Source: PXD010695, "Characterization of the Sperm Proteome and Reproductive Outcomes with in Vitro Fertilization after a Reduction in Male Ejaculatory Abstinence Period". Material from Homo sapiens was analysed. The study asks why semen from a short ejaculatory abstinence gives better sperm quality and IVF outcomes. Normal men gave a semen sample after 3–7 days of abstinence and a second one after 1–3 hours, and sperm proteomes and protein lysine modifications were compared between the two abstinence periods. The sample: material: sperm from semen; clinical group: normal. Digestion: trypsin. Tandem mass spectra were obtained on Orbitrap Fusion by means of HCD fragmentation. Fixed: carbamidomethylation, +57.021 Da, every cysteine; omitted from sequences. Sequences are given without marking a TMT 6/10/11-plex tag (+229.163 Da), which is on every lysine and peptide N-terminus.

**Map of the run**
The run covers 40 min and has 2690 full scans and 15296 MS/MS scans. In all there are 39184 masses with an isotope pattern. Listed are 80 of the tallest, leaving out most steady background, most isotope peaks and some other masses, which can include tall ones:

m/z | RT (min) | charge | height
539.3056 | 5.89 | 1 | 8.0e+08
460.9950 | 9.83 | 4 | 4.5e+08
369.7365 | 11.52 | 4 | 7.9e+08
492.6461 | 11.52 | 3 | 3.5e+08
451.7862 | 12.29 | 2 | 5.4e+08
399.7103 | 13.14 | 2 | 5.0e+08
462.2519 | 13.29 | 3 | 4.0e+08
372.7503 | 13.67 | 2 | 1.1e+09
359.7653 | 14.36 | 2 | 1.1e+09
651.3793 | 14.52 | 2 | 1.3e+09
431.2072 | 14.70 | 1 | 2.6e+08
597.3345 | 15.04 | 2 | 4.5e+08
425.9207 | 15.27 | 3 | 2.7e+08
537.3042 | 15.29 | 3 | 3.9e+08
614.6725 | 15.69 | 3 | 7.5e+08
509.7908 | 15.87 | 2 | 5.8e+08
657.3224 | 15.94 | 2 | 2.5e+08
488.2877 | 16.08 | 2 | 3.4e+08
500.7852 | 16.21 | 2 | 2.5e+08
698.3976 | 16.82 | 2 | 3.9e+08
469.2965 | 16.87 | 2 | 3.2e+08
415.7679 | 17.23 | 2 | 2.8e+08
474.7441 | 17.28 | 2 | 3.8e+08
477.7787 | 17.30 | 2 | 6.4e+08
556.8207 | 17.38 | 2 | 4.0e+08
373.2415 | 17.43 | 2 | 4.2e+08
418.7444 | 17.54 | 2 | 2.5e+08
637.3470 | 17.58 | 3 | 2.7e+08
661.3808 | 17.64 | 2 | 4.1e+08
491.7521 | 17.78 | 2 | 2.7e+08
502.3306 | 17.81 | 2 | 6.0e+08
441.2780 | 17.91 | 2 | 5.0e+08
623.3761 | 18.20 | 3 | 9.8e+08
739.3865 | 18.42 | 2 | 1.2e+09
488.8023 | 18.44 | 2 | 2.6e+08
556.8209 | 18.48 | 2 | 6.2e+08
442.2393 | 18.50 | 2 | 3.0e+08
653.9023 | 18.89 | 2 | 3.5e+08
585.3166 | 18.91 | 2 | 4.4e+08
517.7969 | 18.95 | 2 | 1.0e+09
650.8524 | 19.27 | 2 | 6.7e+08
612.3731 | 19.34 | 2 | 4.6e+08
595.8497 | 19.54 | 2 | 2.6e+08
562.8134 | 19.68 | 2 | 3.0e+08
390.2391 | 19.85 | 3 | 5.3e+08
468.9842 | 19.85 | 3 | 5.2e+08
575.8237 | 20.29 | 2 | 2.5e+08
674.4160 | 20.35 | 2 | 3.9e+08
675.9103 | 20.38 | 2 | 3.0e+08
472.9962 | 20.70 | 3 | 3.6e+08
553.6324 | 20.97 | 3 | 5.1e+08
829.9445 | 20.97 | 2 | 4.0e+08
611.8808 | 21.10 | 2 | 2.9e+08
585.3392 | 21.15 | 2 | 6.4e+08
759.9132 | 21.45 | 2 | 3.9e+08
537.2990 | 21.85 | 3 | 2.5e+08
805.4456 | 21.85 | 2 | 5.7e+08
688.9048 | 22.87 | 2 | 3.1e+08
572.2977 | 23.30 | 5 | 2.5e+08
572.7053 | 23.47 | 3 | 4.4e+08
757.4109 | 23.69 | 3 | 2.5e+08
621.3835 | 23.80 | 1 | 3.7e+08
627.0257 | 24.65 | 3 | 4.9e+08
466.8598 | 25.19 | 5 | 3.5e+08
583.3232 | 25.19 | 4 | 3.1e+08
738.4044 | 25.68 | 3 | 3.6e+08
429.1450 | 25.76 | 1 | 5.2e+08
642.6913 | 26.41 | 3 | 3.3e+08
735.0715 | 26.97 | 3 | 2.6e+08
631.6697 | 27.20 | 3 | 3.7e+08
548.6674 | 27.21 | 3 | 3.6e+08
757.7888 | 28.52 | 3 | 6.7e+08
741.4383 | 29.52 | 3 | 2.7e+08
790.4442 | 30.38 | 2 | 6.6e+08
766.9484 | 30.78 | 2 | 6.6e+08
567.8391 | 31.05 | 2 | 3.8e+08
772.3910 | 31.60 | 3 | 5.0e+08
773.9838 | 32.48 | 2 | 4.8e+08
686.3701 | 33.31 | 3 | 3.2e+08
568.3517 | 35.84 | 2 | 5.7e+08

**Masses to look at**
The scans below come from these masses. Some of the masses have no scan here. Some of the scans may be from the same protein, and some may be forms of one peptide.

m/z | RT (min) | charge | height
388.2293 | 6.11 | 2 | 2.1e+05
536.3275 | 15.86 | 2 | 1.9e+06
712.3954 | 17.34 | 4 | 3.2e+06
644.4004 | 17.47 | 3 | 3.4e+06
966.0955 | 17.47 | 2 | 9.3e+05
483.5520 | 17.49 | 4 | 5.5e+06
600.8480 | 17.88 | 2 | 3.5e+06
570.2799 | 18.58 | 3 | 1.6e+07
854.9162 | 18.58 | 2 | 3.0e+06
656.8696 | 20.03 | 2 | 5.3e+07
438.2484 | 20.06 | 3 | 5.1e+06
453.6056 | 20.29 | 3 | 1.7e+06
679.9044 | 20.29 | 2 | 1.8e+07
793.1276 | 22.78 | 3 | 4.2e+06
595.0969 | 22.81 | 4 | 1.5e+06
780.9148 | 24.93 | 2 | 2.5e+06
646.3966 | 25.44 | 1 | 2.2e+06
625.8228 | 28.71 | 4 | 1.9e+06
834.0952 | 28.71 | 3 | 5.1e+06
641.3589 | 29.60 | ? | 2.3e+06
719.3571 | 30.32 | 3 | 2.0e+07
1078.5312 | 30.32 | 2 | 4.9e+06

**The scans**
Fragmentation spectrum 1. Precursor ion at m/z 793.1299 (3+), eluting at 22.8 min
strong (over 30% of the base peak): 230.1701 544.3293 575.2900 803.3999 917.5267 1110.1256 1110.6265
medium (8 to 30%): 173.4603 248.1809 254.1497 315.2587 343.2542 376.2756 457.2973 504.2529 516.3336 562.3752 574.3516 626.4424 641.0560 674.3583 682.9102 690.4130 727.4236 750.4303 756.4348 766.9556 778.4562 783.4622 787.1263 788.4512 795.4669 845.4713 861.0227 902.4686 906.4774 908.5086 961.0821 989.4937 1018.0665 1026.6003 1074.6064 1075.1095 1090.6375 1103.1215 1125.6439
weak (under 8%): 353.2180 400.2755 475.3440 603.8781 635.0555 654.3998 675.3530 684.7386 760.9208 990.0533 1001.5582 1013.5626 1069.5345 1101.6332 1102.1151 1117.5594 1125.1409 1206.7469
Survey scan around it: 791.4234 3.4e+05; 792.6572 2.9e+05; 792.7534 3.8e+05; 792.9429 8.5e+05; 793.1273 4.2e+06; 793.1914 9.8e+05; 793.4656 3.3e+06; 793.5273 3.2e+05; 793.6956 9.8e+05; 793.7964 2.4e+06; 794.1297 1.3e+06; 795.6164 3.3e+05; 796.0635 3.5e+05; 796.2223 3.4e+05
Peaks accounted for: 376.2756: y1 +K, 475.3440: y2 +V, 562.3752: y3 +S, 1206.7469: y7, 603.8781: y7(2+), 654.3998: y8(2+) +T, 682.9102: y9(2+) +G, 766.9556: y11(2+) +PA, 795.4669: y12(2+) +G, 917.5267: y14(2+) +PF, 1018.0665: y17(2+) +GGS, 343.2542: b1 +L, 400.2755: b2 +G, 457.2973: b3 +G, 544.3293: b4 +S, 788.4512: b6 +PF, 845.4713: b7 +G, 1013.5626: b9 +PA, 908.5086: b15(2+), 1001.5582: b17(2+) +SV, 315.2587: a1, 516.3336: a4, 787.1263: p-H2O(3+), 230.1701: intact tag
Candidate: LGGSPFGPAGTGKTESVK, 0.99

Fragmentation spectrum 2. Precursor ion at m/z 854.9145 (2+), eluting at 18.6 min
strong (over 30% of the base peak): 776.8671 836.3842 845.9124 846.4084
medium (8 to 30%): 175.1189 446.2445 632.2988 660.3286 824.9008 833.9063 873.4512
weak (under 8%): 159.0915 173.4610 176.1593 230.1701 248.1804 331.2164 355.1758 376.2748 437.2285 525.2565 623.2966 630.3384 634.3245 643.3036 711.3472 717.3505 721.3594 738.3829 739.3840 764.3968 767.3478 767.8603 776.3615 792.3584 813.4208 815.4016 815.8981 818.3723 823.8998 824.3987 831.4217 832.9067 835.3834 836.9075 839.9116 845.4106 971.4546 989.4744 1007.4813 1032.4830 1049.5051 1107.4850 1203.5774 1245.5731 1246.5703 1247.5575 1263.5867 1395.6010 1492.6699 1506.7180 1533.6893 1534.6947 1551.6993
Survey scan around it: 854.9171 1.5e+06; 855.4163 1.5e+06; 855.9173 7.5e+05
Peaks accounted for: 175.1189: y1 +R, 660.3286: y5, 873.4512: y7 +GR, 437.2285: y7(2+), 1263.5867: y11, 632.2988: y11(2+), 331.2164: b1 +T, 446.2445: b2 +D, 634.3245: b4 +ST, 721.3594: b5 +S, 836.3842: b6 +D, 1049.5051: b8 +GR, 525.2565: b8(2+), 767.8603: b12(2+), 643.3036: y5-NH3, 971.4546: y8-NH3, 1245.5731: y11-H2O, 1246.5703: y11-NH3, 623.2966: y11-H2O(2+), 818.3723: b6-H2O, 1032.4830: b8-NH3, 845.9124: p-H2O(2+), 846.4084: p-NH3(2+), 355.1758: int(PAW), 159.0915: immonium W, 230.1701: intact tag
Candidate: TDSTSDGRPAWMR, 0.99

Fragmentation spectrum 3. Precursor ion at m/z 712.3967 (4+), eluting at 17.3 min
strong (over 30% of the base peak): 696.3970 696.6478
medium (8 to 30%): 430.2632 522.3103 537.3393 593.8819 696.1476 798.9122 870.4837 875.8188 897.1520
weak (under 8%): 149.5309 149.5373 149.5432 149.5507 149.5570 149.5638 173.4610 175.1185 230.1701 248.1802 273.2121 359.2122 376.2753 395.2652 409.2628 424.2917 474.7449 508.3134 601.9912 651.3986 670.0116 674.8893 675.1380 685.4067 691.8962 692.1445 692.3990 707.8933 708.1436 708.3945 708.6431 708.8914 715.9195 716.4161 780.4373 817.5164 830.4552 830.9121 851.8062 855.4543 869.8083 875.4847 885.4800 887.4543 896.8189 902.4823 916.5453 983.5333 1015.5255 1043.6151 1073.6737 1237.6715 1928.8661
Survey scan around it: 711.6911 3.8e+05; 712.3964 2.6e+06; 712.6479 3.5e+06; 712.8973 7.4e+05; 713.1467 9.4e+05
Peaks accounted for: 376.2753: y1 +K, 424.2917: y3(2+) +NK, 1073.6737: y5 +PE, 537.3393: y5(2+), 593.8819: y6(2+) +L, 651.3986: y7(2+) +D, 715.9195: y8(2+) +E, 780.4373: y9(2+) +E, 902.4823: y11(2+) +PM[Oxidation], 601.9912: y11(3+), 1015.5255: y13(2+) +PE, 359.2122: b1 +E, 817.5164: b3 +TK, 409.2628: b3(2+), 1043.6151: b5 +PE, 522.3103: b5(2+), 830.9121: b10(2+), 887.4543: b11(2+) +L, 870.4837: y11-CH4SO(2+), 983.5333: y13-CH4SO(2+), 696.3970: p-CH4SO(4+), 707.8933: p-H2O(4+), 708.1436: p-NH3(4+), 685.4067: int(TKPE), 230.1701: intact tag, 696.6478: p-CH4SO(4+)+i, 708.3945: p-NH3(4+)+i, 708.6431: p-NH3(4+)+2i, 708.8914: p-NH3(4+)+3i, 716.4161: y8(2+)+i
Candidate: ETKPEPM[Oxidation]EEDLPENKK, 0.99

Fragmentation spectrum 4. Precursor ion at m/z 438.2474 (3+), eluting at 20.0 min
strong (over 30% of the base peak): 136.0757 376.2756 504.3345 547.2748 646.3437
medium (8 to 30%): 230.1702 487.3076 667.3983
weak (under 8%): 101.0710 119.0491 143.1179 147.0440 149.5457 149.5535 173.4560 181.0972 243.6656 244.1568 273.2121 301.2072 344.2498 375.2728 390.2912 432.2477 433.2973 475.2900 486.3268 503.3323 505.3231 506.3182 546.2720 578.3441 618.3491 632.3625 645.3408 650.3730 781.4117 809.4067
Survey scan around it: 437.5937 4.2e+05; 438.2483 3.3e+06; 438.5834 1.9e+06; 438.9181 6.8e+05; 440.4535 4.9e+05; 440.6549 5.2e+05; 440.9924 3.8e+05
Peaks accounted for: 376.2756: y1 +K, 504.3345: y2 +Q, 667.3983: y3 +Y, 301.2072: b1 +A, 432.2477: b2 +M, 547.2748: b3 +D, 646.3437: b4 +V, 809.4067: b5 +Y, 486.3268: y2-H2O, 487.3076: y2-NH3, 244.1568: y2-NH3(2+), 650.3730: y3-NH3, 273.2121: a1, 618.3491: a4, 781.4117: a5, 101.0710: immonium Q, 136.0757: immonium Y, 230.1702: intact tag
Candidate: AMDVYQK, 0.99

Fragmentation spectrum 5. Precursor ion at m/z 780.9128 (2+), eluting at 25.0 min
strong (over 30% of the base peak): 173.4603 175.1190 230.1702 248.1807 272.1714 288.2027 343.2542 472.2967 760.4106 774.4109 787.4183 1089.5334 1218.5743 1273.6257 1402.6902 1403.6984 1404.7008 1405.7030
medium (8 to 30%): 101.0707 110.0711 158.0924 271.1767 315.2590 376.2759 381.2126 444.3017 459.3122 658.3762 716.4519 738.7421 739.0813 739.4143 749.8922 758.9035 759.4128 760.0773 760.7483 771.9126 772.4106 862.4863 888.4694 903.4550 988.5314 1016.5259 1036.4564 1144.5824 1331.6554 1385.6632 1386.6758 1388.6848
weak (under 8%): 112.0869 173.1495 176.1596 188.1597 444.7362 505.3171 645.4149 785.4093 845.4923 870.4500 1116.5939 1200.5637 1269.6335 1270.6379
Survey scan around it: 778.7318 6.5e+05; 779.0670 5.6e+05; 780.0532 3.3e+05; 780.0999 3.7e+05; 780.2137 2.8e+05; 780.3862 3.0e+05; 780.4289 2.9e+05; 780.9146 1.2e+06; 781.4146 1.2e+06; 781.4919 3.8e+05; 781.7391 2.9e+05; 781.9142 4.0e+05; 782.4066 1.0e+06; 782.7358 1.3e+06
Peaks accounted for: 175.1190: y1 +R, 288.2027: y2 +L, 774.4109: y6, 903.4550: y7 +E, 1089.5334: y8 +W, 1218.5743: y9 +E, 343.2542: b1 +L, 472.2967: b2 +E, 658.3762: b3 +W, 787.4183: b4 +E, 888.4694: b5 +T, 1016.5259: b6 +Q, 1144.5824: b7 +Q, 1273.6257: b8 +E, 158.0924: y1-NH3, 271.1767: y2-NH3, 1200.5637: y9-H2O, 870.4500: b5-H2O, 315.2590: a1, 444.3017: a2, 988.5314: a6, 1116.5939: a7, 771.9126: p-H2O(2+), 101.0707: immonium Q, 112.0869: immonium R-NH3, 230.1702: intact tag
Candidate: LEWETQQELR, 0.99

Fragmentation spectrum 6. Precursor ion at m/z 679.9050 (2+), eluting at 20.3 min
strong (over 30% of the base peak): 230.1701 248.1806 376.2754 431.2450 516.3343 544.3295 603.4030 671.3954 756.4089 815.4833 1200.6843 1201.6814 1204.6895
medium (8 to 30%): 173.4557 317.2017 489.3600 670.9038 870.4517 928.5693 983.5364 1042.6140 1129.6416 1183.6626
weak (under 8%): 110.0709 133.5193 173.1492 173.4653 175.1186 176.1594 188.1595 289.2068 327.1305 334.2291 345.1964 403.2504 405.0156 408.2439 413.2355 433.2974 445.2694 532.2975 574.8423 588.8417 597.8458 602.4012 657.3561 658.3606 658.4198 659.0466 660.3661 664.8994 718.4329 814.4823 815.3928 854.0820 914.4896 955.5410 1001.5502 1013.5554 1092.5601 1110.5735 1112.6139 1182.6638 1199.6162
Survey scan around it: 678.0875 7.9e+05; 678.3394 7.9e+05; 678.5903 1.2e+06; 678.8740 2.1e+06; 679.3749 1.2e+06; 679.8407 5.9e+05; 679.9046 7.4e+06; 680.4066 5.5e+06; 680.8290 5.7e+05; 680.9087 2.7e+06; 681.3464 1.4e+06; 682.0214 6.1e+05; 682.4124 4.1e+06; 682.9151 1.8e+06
Peaks accounted for: 376.2754: y1 +K, 489.3600: y2 +L, 603.4030: y3 +N, 718.4329: y4 +D, 815.4833: y5 +P, 408.2439: y5(2+), 928.5693: y6 +L, 1042.6140: y7 +N, 317.2017: b1 +S, 431.2450: b2 +N, 544.3295: b3 +L, 756.4089: b5 +PD, 870.4517: b6 +N, 983.5364: b7 +L, 413.2355: b2-H2O, 289.2068: a1, 403.2504: a2, 516.3343: a3, 955.5410: a7, 670.9038: p-H2O(2+), 671.3954: p-NH3(2+), 327.1305: int(PDN), 230.1701: intact tag
Candidate: SNLPDNLK, 0.99

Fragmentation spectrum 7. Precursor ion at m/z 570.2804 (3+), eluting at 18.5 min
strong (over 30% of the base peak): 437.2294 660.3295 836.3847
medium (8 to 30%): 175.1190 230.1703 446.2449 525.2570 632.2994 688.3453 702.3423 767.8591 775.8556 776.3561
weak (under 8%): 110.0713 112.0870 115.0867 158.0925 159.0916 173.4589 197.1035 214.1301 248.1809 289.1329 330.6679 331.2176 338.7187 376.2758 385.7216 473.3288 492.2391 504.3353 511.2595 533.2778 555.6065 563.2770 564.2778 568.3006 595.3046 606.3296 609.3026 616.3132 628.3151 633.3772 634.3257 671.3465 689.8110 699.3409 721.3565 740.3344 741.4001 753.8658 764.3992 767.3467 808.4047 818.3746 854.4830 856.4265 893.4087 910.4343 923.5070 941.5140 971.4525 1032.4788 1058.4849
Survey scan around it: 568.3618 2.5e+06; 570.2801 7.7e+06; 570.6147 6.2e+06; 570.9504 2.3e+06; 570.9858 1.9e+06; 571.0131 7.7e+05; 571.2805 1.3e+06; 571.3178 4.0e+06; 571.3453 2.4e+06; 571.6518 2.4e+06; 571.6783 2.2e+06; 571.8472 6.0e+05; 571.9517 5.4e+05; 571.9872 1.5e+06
Same neutral mass as scan 2, at another charge and at about the same time. The peaks in common include scan 2's b5, b6, b8(2+), b12(2+), y1, y5, y7(2+) and y11(2+).
Peaks accounted for: 175.1190: y1 +R, 492.2391: y3 +WM, 563.2770: y4 +A, 660.3295: y5 +P, 330.6679: y5(2+), 437.2294: y7(2+) +GR, 632.2994: y11(2+), 689.8110: y12(2+) +D, 331.2176: b1 +T, 446.2449: b2 +D, 533.2778: b3 +S, 634.3257: b4 +T, 721.3565: b5 +S, 836.3847: b6 +D, 893.4087: b7 +G, 525.2570: b8(2+) +R, 609.3026: b10(2+) +PA, 702.3423: b11(2+) +W, 767.8591: b12(2+) +M, 158.0925: y1-NH3, 289.1329: y2-NH3, 856.4265: y7-NH3, 971.4525: y8-NH3, 1058.4849: y9-NH3, 616.3132: b4-H2O, 818.3746: b6-H2O, 1032.4788: b8-NH3, 606.3296: a4, 564.2778: p-H2O(3+), 214.1301: int(GR), 112.0870: immonium R-NH3, 159.0916: immonium W, 230.1703: intact tag
Candidate: TDSTSDGRPAWMR, 0.99

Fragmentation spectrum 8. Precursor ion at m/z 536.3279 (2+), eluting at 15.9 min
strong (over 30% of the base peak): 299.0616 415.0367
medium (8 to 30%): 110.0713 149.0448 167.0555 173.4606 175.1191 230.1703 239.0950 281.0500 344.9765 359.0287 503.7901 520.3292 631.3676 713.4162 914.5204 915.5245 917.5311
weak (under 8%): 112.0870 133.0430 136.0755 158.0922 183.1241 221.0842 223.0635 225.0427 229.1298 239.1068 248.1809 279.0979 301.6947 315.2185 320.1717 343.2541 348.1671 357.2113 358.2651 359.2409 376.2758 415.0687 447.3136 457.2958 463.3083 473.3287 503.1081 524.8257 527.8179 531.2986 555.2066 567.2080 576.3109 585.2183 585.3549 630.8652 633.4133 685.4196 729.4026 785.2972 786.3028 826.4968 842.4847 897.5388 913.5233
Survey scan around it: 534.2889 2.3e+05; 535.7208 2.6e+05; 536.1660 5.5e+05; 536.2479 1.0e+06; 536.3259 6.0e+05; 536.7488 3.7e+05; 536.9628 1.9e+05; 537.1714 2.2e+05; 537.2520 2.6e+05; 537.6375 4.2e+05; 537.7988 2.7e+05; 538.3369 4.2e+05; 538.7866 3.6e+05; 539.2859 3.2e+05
Peaks accounted for: 175.1191: y1 +R, 359.2409: y3 +LA, 729.4026: y6 +NQQ, 343.2541: b1 +L, 457.2958: b2 +N, 585.3549: b3 +Q, 713.4162: b4 +Q, 826.4968: b5 +L, 897.5388: b6 +A, 158.0922: y1-NH3, 229.1298: y2-NH3, 685.4196: a4, 527.8179: p-NH3(2+), 112.0870: immonium R-NH3, 230.1703: intact tag
Candidate: LNQQLAR, 0.90

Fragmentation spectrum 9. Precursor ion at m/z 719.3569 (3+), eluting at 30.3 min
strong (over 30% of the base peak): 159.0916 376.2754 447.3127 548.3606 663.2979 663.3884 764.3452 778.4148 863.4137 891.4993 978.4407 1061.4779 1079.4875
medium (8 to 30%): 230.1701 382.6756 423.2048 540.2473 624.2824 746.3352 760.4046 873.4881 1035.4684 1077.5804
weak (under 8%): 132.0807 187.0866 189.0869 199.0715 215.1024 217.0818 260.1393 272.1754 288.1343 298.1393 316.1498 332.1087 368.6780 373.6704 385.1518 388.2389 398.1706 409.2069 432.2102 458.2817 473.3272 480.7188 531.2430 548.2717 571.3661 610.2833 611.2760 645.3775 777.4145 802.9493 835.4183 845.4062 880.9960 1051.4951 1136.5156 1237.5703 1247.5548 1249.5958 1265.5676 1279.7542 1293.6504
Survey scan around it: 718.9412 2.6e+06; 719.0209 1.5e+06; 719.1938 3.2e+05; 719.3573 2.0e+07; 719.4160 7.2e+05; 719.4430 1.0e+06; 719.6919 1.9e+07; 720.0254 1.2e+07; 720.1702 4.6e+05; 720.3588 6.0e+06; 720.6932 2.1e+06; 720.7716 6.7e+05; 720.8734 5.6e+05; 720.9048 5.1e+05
Peaks accounted for: 376.2754: y1 +K, 447.3127: y2 +A, 548.3606: y3 +T, 663.3884: y4 +D, 778.4148: y5 +D, 891.4993: y6 +L, 1077.5804: y7 +W, 1293.6504: y9 +DT, 388.2389: b2 +SA, 548.2717: b3 +C, 663.2979: b4 +D, 764.3452: b5 +T, 863.4137: b6 +V, 978.4407: b7 +D, 1079.4875: b8 +T, 1265.5676: b9 +W, 645.3775: y4-H2O, 760.4046: y5-H2O, 873.4881: y6-H2O, 746.3352: b5-H2O, 845.4062: b6-H2O, 1061.4779: b8-H2O, 1247.5548: b9-H2O, 835.4183: a6, 1051.4951: a8, 1237.5703: a9, 189.0869: int(DT-CO), 199.0715: int(DT-H2O), 215.1024: int(VD), 217.0818: int(DT), 260.1393: int(TW-CO), 288.1343: int(TW), 298.1393: int(DTV-H2O), 316.1498: int(DTV), 332.1087: int(DDT), 159.0916: immonium W, 230.1701: intact tag
Candidate: SACDTVDTWLDDTAK, 0.99

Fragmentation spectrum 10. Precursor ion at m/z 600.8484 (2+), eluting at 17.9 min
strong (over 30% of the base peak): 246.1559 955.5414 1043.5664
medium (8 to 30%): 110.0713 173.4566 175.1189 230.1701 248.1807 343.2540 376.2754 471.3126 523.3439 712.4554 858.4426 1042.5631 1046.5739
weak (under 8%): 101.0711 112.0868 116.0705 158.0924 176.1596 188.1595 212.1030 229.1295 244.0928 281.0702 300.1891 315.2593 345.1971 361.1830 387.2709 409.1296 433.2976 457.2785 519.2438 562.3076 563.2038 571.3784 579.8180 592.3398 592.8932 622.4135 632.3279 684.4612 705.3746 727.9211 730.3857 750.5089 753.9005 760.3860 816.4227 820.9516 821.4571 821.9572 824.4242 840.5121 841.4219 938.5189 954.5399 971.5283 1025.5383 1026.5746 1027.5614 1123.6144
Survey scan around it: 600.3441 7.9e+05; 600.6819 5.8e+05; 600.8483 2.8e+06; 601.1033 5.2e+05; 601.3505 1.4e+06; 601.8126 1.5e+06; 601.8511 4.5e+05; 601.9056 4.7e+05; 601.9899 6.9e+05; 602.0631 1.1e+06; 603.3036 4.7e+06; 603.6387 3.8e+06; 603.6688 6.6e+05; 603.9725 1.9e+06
Peaks accounted for: 175.1189: y1 +R, 246.1559: y2 +A, 361.1830: y3 +D, 730.3857: y6 +QIQ, 858.4426: y7 +Q, 343.2540: b1 +L, 471.3126: b2 +Q, 712.4554: b4 +QI, 840.5121: b5 +Q, 955.5414: b6 +D, 1026.5746: b7 +A, 158.0924: y1-NH3, 229.1295: y2-NH3, 841.4219: y7-NH3, 938.5189: b6-NH3, 315.2593: a1, 571.3784: a3, 684.4612: a4, 592.3398: p-NH3(2+), 244.0928: int(QD), 101.0711: immonium Q, 112.0868: immonium R-NH3, 230.1701: intact tag
Candidate: LQQIQDAR, 0.99

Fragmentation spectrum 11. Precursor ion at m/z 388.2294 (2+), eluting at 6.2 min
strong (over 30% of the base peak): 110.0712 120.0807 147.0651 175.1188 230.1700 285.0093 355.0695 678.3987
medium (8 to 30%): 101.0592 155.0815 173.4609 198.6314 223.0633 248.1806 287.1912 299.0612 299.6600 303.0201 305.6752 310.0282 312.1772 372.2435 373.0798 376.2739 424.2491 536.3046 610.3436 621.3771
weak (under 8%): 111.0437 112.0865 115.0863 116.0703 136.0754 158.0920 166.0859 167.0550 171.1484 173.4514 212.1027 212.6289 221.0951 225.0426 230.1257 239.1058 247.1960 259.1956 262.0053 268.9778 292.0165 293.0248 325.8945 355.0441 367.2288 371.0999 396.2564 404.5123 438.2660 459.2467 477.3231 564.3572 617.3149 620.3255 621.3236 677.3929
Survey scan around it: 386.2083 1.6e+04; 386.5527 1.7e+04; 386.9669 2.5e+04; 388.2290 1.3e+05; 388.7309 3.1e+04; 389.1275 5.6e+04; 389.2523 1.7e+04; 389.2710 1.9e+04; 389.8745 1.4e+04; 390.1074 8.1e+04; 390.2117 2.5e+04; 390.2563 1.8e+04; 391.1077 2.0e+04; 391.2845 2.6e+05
Peaks accounted for: nothing assigned
Candidate: no reliable match

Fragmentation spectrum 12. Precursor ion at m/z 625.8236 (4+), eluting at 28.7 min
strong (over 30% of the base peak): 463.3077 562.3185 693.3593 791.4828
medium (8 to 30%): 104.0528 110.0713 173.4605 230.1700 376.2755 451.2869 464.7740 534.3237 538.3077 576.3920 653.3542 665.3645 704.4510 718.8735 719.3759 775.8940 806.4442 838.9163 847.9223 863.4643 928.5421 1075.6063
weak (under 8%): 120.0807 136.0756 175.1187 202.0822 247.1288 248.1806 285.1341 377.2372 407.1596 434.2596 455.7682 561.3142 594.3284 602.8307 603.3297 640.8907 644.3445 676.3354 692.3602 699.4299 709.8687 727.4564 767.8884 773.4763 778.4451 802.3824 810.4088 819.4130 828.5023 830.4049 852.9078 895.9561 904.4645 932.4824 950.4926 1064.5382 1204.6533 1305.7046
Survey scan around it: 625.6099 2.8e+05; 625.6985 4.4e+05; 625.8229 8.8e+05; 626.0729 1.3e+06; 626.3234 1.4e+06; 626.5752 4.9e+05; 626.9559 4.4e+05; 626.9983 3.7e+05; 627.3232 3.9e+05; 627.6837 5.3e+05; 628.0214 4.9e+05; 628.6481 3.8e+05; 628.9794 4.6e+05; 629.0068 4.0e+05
Peaks accounted for: 376.2755: y1 +K, 463.3077: y2 +S, 576.3920: y3 +I, 704.4510: y4 +Q, 791.4828: y5 +S, 928.5421: y6 +H, 464.7740: y6(2+), 1075.6063: y7 +F, 538.3077: y7(2+), 1204.6533: y8 +E, 602.8307: y8(2+), 1305.7046: y9 +T, 653.3542: y9(2+), 718.8735: y10(2+) +M, 775.8940: y11(2+) +N, 819.4130: y12(2+) +S, 847.9223: y13(2+) +G, 904.4645: y14(2+) +L, 377.2372: b1 +F, 434.2596: b2 +G, 562.3185: b3 +Q, 693.3593: b4 +M, 806.4442: b5 +L, 863.4643: b6 +G, 950.4926: b7 +S, 1064.5382: b8 +N, 773.4763: y5-H2O, 455.7682: y6-H2O(2+), 644.3445: y9-H2O(2+), 709.8687: y10-H2O(2+), 810.4088: y12-H2O(2+), 838.9163: y13-H2O(2+), 895.9561: y14-NH3(2+), 676.3354: b4-NH3, 932.4824: b7-H2O, 534.3237: a3, 665.3645: a4, 778.4451: a5, 202.0822: int(SN), 285.1341: int(FH), 104.0528: immonium M, 110.0713: immonium H, 120.0807: immonium F, 230.1700: intact tag, 603.3297: y8(2+)+i, 719.3759: y10(2+)+i
Candidate: FGQMLGSNMTEFHSQISK, 0.99

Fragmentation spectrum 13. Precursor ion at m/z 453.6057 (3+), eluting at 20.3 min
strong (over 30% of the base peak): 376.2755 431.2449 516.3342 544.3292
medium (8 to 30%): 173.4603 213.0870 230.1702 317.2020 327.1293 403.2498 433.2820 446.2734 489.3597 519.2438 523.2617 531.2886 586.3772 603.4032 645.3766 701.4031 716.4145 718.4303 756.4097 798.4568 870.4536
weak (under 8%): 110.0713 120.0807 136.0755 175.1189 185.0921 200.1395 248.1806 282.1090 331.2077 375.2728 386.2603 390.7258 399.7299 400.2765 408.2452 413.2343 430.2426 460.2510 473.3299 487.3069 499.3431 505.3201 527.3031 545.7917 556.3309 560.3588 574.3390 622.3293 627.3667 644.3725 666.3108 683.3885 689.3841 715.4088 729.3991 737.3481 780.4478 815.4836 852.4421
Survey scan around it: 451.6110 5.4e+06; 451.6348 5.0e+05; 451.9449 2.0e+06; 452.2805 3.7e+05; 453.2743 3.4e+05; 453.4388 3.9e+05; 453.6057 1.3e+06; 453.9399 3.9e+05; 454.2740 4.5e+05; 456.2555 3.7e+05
The same neutral mass as scan 6, in a different charge state and at about the same time. Shared peaks include that scan's b5, b6, y1, y2, y3, y4, y5 and y5(2+).
Peaks accounted for: 376.2755: y1 +K, 489.3597: y2 +L, 603.4032: y3 +N, 718.4303: y4 +D, 815.4836: y5 +P, 408.2452: y5(2+), 317.2020: b1 +S, 431.2449: b2 +N, 544.3292: b3 +L, 756.4097: b5 +PD, 870.4536: b6 +N, 586.3772: y3-NH3, 701.4031: y4-NH3, 798.4568: y5-NH3, 399.7299: y5-NH3(2+), 413.2343: b2-H2O, 527.3031: b3-NH3, 852.4421: b6-H2O, 403.2498: a2, 516.3342: a3, 185.0921: int(PD-CO), 213.0870: int(PD), 327.1293: int(PDN), 230.1702: intact tag
Candidate: SNLPDNLK, 0.99

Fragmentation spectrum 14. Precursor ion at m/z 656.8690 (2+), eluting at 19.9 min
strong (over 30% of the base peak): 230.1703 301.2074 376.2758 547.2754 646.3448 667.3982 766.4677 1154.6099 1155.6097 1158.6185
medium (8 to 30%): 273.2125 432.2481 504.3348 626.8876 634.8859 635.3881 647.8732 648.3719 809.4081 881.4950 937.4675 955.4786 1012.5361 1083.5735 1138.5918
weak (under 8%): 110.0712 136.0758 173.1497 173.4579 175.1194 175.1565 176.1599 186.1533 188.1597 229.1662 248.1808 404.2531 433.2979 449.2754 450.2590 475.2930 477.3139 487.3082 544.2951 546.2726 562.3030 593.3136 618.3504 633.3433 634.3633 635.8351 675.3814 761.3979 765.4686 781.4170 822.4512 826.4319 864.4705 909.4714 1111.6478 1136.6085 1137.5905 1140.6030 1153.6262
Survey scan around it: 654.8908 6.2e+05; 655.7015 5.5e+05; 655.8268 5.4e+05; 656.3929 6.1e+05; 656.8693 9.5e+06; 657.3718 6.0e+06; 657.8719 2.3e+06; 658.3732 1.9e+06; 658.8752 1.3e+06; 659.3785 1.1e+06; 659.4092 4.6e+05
The same neutral mass as scan 4, at another charge and at about the same time. The peaks in common include scan 4's b1, b2, b3, b4, b5, y1, y2 and y3.
Peaks accounted for: 376.2758: y1 +K, 504.3348: y2 +Q, 667.3982: y3 +Y, 766.4677: y4 +V, 881.4950: y5 +D, 1012.5361: y6 +M, 301.2074: b1 +A, 432.2481: b2 +M, 547.2754: b3 +D, 646.3448: b4 +V, 809.4081: b5 +Y, 937.4675: b6 +Q, 487.3082: y2-NH3, 864.4705: y5-NH3, 273.2125: a1, 404.2531: a2, 618.3504: a4, 781.4170: a5, 909.4714: a6, 136.0758: immonium Y, 230.1703: intact tag
Candidate: AMDVYQK, 0.99

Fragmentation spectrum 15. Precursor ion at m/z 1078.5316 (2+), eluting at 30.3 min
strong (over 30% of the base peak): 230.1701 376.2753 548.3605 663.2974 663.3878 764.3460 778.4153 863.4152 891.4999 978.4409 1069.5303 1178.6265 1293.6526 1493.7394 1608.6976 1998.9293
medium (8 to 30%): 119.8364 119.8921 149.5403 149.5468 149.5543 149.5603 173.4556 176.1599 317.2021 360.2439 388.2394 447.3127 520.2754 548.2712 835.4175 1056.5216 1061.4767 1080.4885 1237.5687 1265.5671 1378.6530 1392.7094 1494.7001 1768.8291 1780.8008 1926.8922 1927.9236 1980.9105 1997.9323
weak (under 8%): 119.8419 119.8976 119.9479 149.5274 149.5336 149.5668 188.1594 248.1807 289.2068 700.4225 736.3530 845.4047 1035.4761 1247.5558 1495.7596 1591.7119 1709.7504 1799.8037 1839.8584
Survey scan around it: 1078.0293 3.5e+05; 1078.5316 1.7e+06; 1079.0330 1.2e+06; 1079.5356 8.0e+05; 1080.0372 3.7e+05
Same neutral mass as scan 9, in a different charge state and at about the same time. Recurring here: that scan's b9, y1, y2, y3, y4, y5, y6 and y9.
Peaks accounted for: 376.2753: y1 +K, 447.3127: y2 +A, 548.3605: y3 +T, 663.3878: y4 +D, 778.4153: y5 +D, 891.4999: y6 +L, 1178.6265: y8 +TW, 1293.6526: y9 +D, 1392.7094: y10 +V, 1768.8291: y13 +CDT, 1839.8584: y14 +A, 317.2021: b1 +S, 388.2394: b2 +A, 548.2712: b3 +C, 663.2974: b4 +D, 764.3460: b5 +T, 863.4152: b6 +V, 978.4409: b7 +D, 1265.5671: b9 +TW, 1378.6530: b10 +L, 1608.6976: b12 +DD, 1709.7504: b13 +T, 1780.8008: b14 +A, 845.4047: b6-H2O, 1061.4767: b8-H2O, 1247.5558: b9-H2O, 289.2068: a1, 360.2439: a2, 520.2754: a3, 736.3530: a5, 835.4175: a6, 1237.5687: a9, 1069.5303: p-H2O(2+), 230.1701: intact tag
Candidate: SACDTVDTWLDDTAK, 0.99

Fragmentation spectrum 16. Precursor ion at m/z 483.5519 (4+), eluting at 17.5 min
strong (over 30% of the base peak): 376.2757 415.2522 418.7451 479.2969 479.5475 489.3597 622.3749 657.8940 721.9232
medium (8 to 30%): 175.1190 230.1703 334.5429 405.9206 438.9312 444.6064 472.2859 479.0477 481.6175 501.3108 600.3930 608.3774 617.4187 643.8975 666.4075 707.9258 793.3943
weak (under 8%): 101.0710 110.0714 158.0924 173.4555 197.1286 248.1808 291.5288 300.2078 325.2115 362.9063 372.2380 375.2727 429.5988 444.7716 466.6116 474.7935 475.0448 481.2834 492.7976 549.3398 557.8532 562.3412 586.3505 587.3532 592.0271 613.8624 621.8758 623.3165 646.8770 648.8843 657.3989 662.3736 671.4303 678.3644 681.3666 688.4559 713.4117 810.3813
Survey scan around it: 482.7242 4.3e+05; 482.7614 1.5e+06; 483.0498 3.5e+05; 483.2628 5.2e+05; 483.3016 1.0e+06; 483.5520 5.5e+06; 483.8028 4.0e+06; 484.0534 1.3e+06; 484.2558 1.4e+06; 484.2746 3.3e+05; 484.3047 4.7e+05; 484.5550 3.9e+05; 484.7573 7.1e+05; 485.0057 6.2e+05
Peaks accounted for: 376.2757: y1 +K, 489.3597: y2 +I, 617.4187: y3 +Q, 688.4559: y4 +A, 291.5288: b3(3+) +RKE, 501.3108: b4(2+) +E, 334.5429: b4(3+), 557.8532: b5(2+) +I, 372.2380: b5(3+), 622.3749: b6(2+) +E, 415.2522: b6(3+), 657.8940: b7(2+) +A, 438.9312: b7(3+), 721.9232: b8(2+) +Q, 481.6175: b8(3+), 600.3930: y3-NH3, 671.4303: y4-NH3, 492.7976: b4-NH3(2+), 549.3398: b5-NH3(2+), 613.8624: b6-NH3(2+), 648.8843: b7-H2O(2+), 713.4117: b8-NH3(2+), 479.0477: p-H2O(4+), 479.2969: p-NH3(4+), 101.0710: immonium Q, 230.1703: intact tag, 479.5475: p-NH3(4+)+i
Candidate: RKEEIEAQIK, 0.99

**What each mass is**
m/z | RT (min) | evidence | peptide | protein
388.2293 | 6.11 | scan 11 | no label | -
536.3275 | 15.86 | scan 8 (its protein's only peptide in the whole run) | LNQQLAR | TCHP (rests on one peptide)
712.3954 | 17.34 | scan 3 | ETKPEPM[Oxidation]EEDLPENKK | STIP1
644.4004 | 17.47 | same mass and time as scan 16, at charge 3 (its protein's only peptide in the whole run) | RKEEIEAQIK | PSMD9 (rests on one peptide)
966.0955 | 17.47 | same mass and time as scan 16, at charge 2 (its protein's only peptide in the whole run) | RKEEIEAQIK | PSMD9 (rests on one peptide)
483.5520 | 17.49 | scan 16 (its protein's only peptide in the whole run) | RKEEIEAQIK | PSMD9 (rests on one peptide)
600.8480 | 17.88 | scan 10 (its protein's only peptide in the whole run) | LQQIQDAR | ROGDI (rests on one peptide)
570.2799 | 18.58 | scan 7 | TDSTSDGRPAWMR | DYNC1H1
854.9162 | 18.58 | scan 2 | TDSTSDGRPAWMR | DYNC1H1
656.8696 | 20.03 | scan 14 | AMDVYQK | STIP1
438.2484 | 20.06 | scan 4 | AMDVYQK | STIP1
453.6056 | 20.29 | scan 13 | SNLPDNLK | DYNC1H1
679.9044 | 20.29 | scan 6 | SNLPDNLK | DYNC1H1
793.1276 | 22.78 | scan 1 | LGGSPFGPAGTGKTESVK | DYNC1H1
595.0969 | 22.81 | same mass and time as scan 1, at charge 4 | LGGSPFGPAGTGKTESVK | DYNC1H1
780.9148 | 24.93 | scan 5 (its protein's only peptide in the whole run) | LEWETQQELR | IQUB (rests on one peptide)
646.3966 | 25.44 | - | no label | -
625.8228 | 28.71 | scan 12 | FGQMLGSNMTEFHSQISK | DYNC1H1
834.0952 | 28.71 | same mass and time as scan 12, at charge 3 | FGQMLGSNMTEFHSQISK | DYNC1H1
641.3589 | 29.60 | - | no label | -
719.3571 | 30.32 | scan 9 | SACDTVDTWLDDTAK | DYNC1H1
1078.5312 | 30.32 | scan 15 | SACDTVDTWLDDTAK | DYNC1H1

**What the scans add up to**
- Scans 1, 2, 6, 7, 9, 12, 13 and 15: 5 peptides of Cytoplasmic dynein 1 heavy chain 1 (DYNC1H1, Q14204). These scans cover residues 1131-1148, 1900-1917, 2026-2033, 4214-4228 and 4366-4378 of its 4646 residues.
- Scans 3, 4 and 14: 2 peptides of Stress-induced-phosphoprotein 1 (STIP1, P31948). These scans cover residues 208-223 and 447-453 of its 543 residues.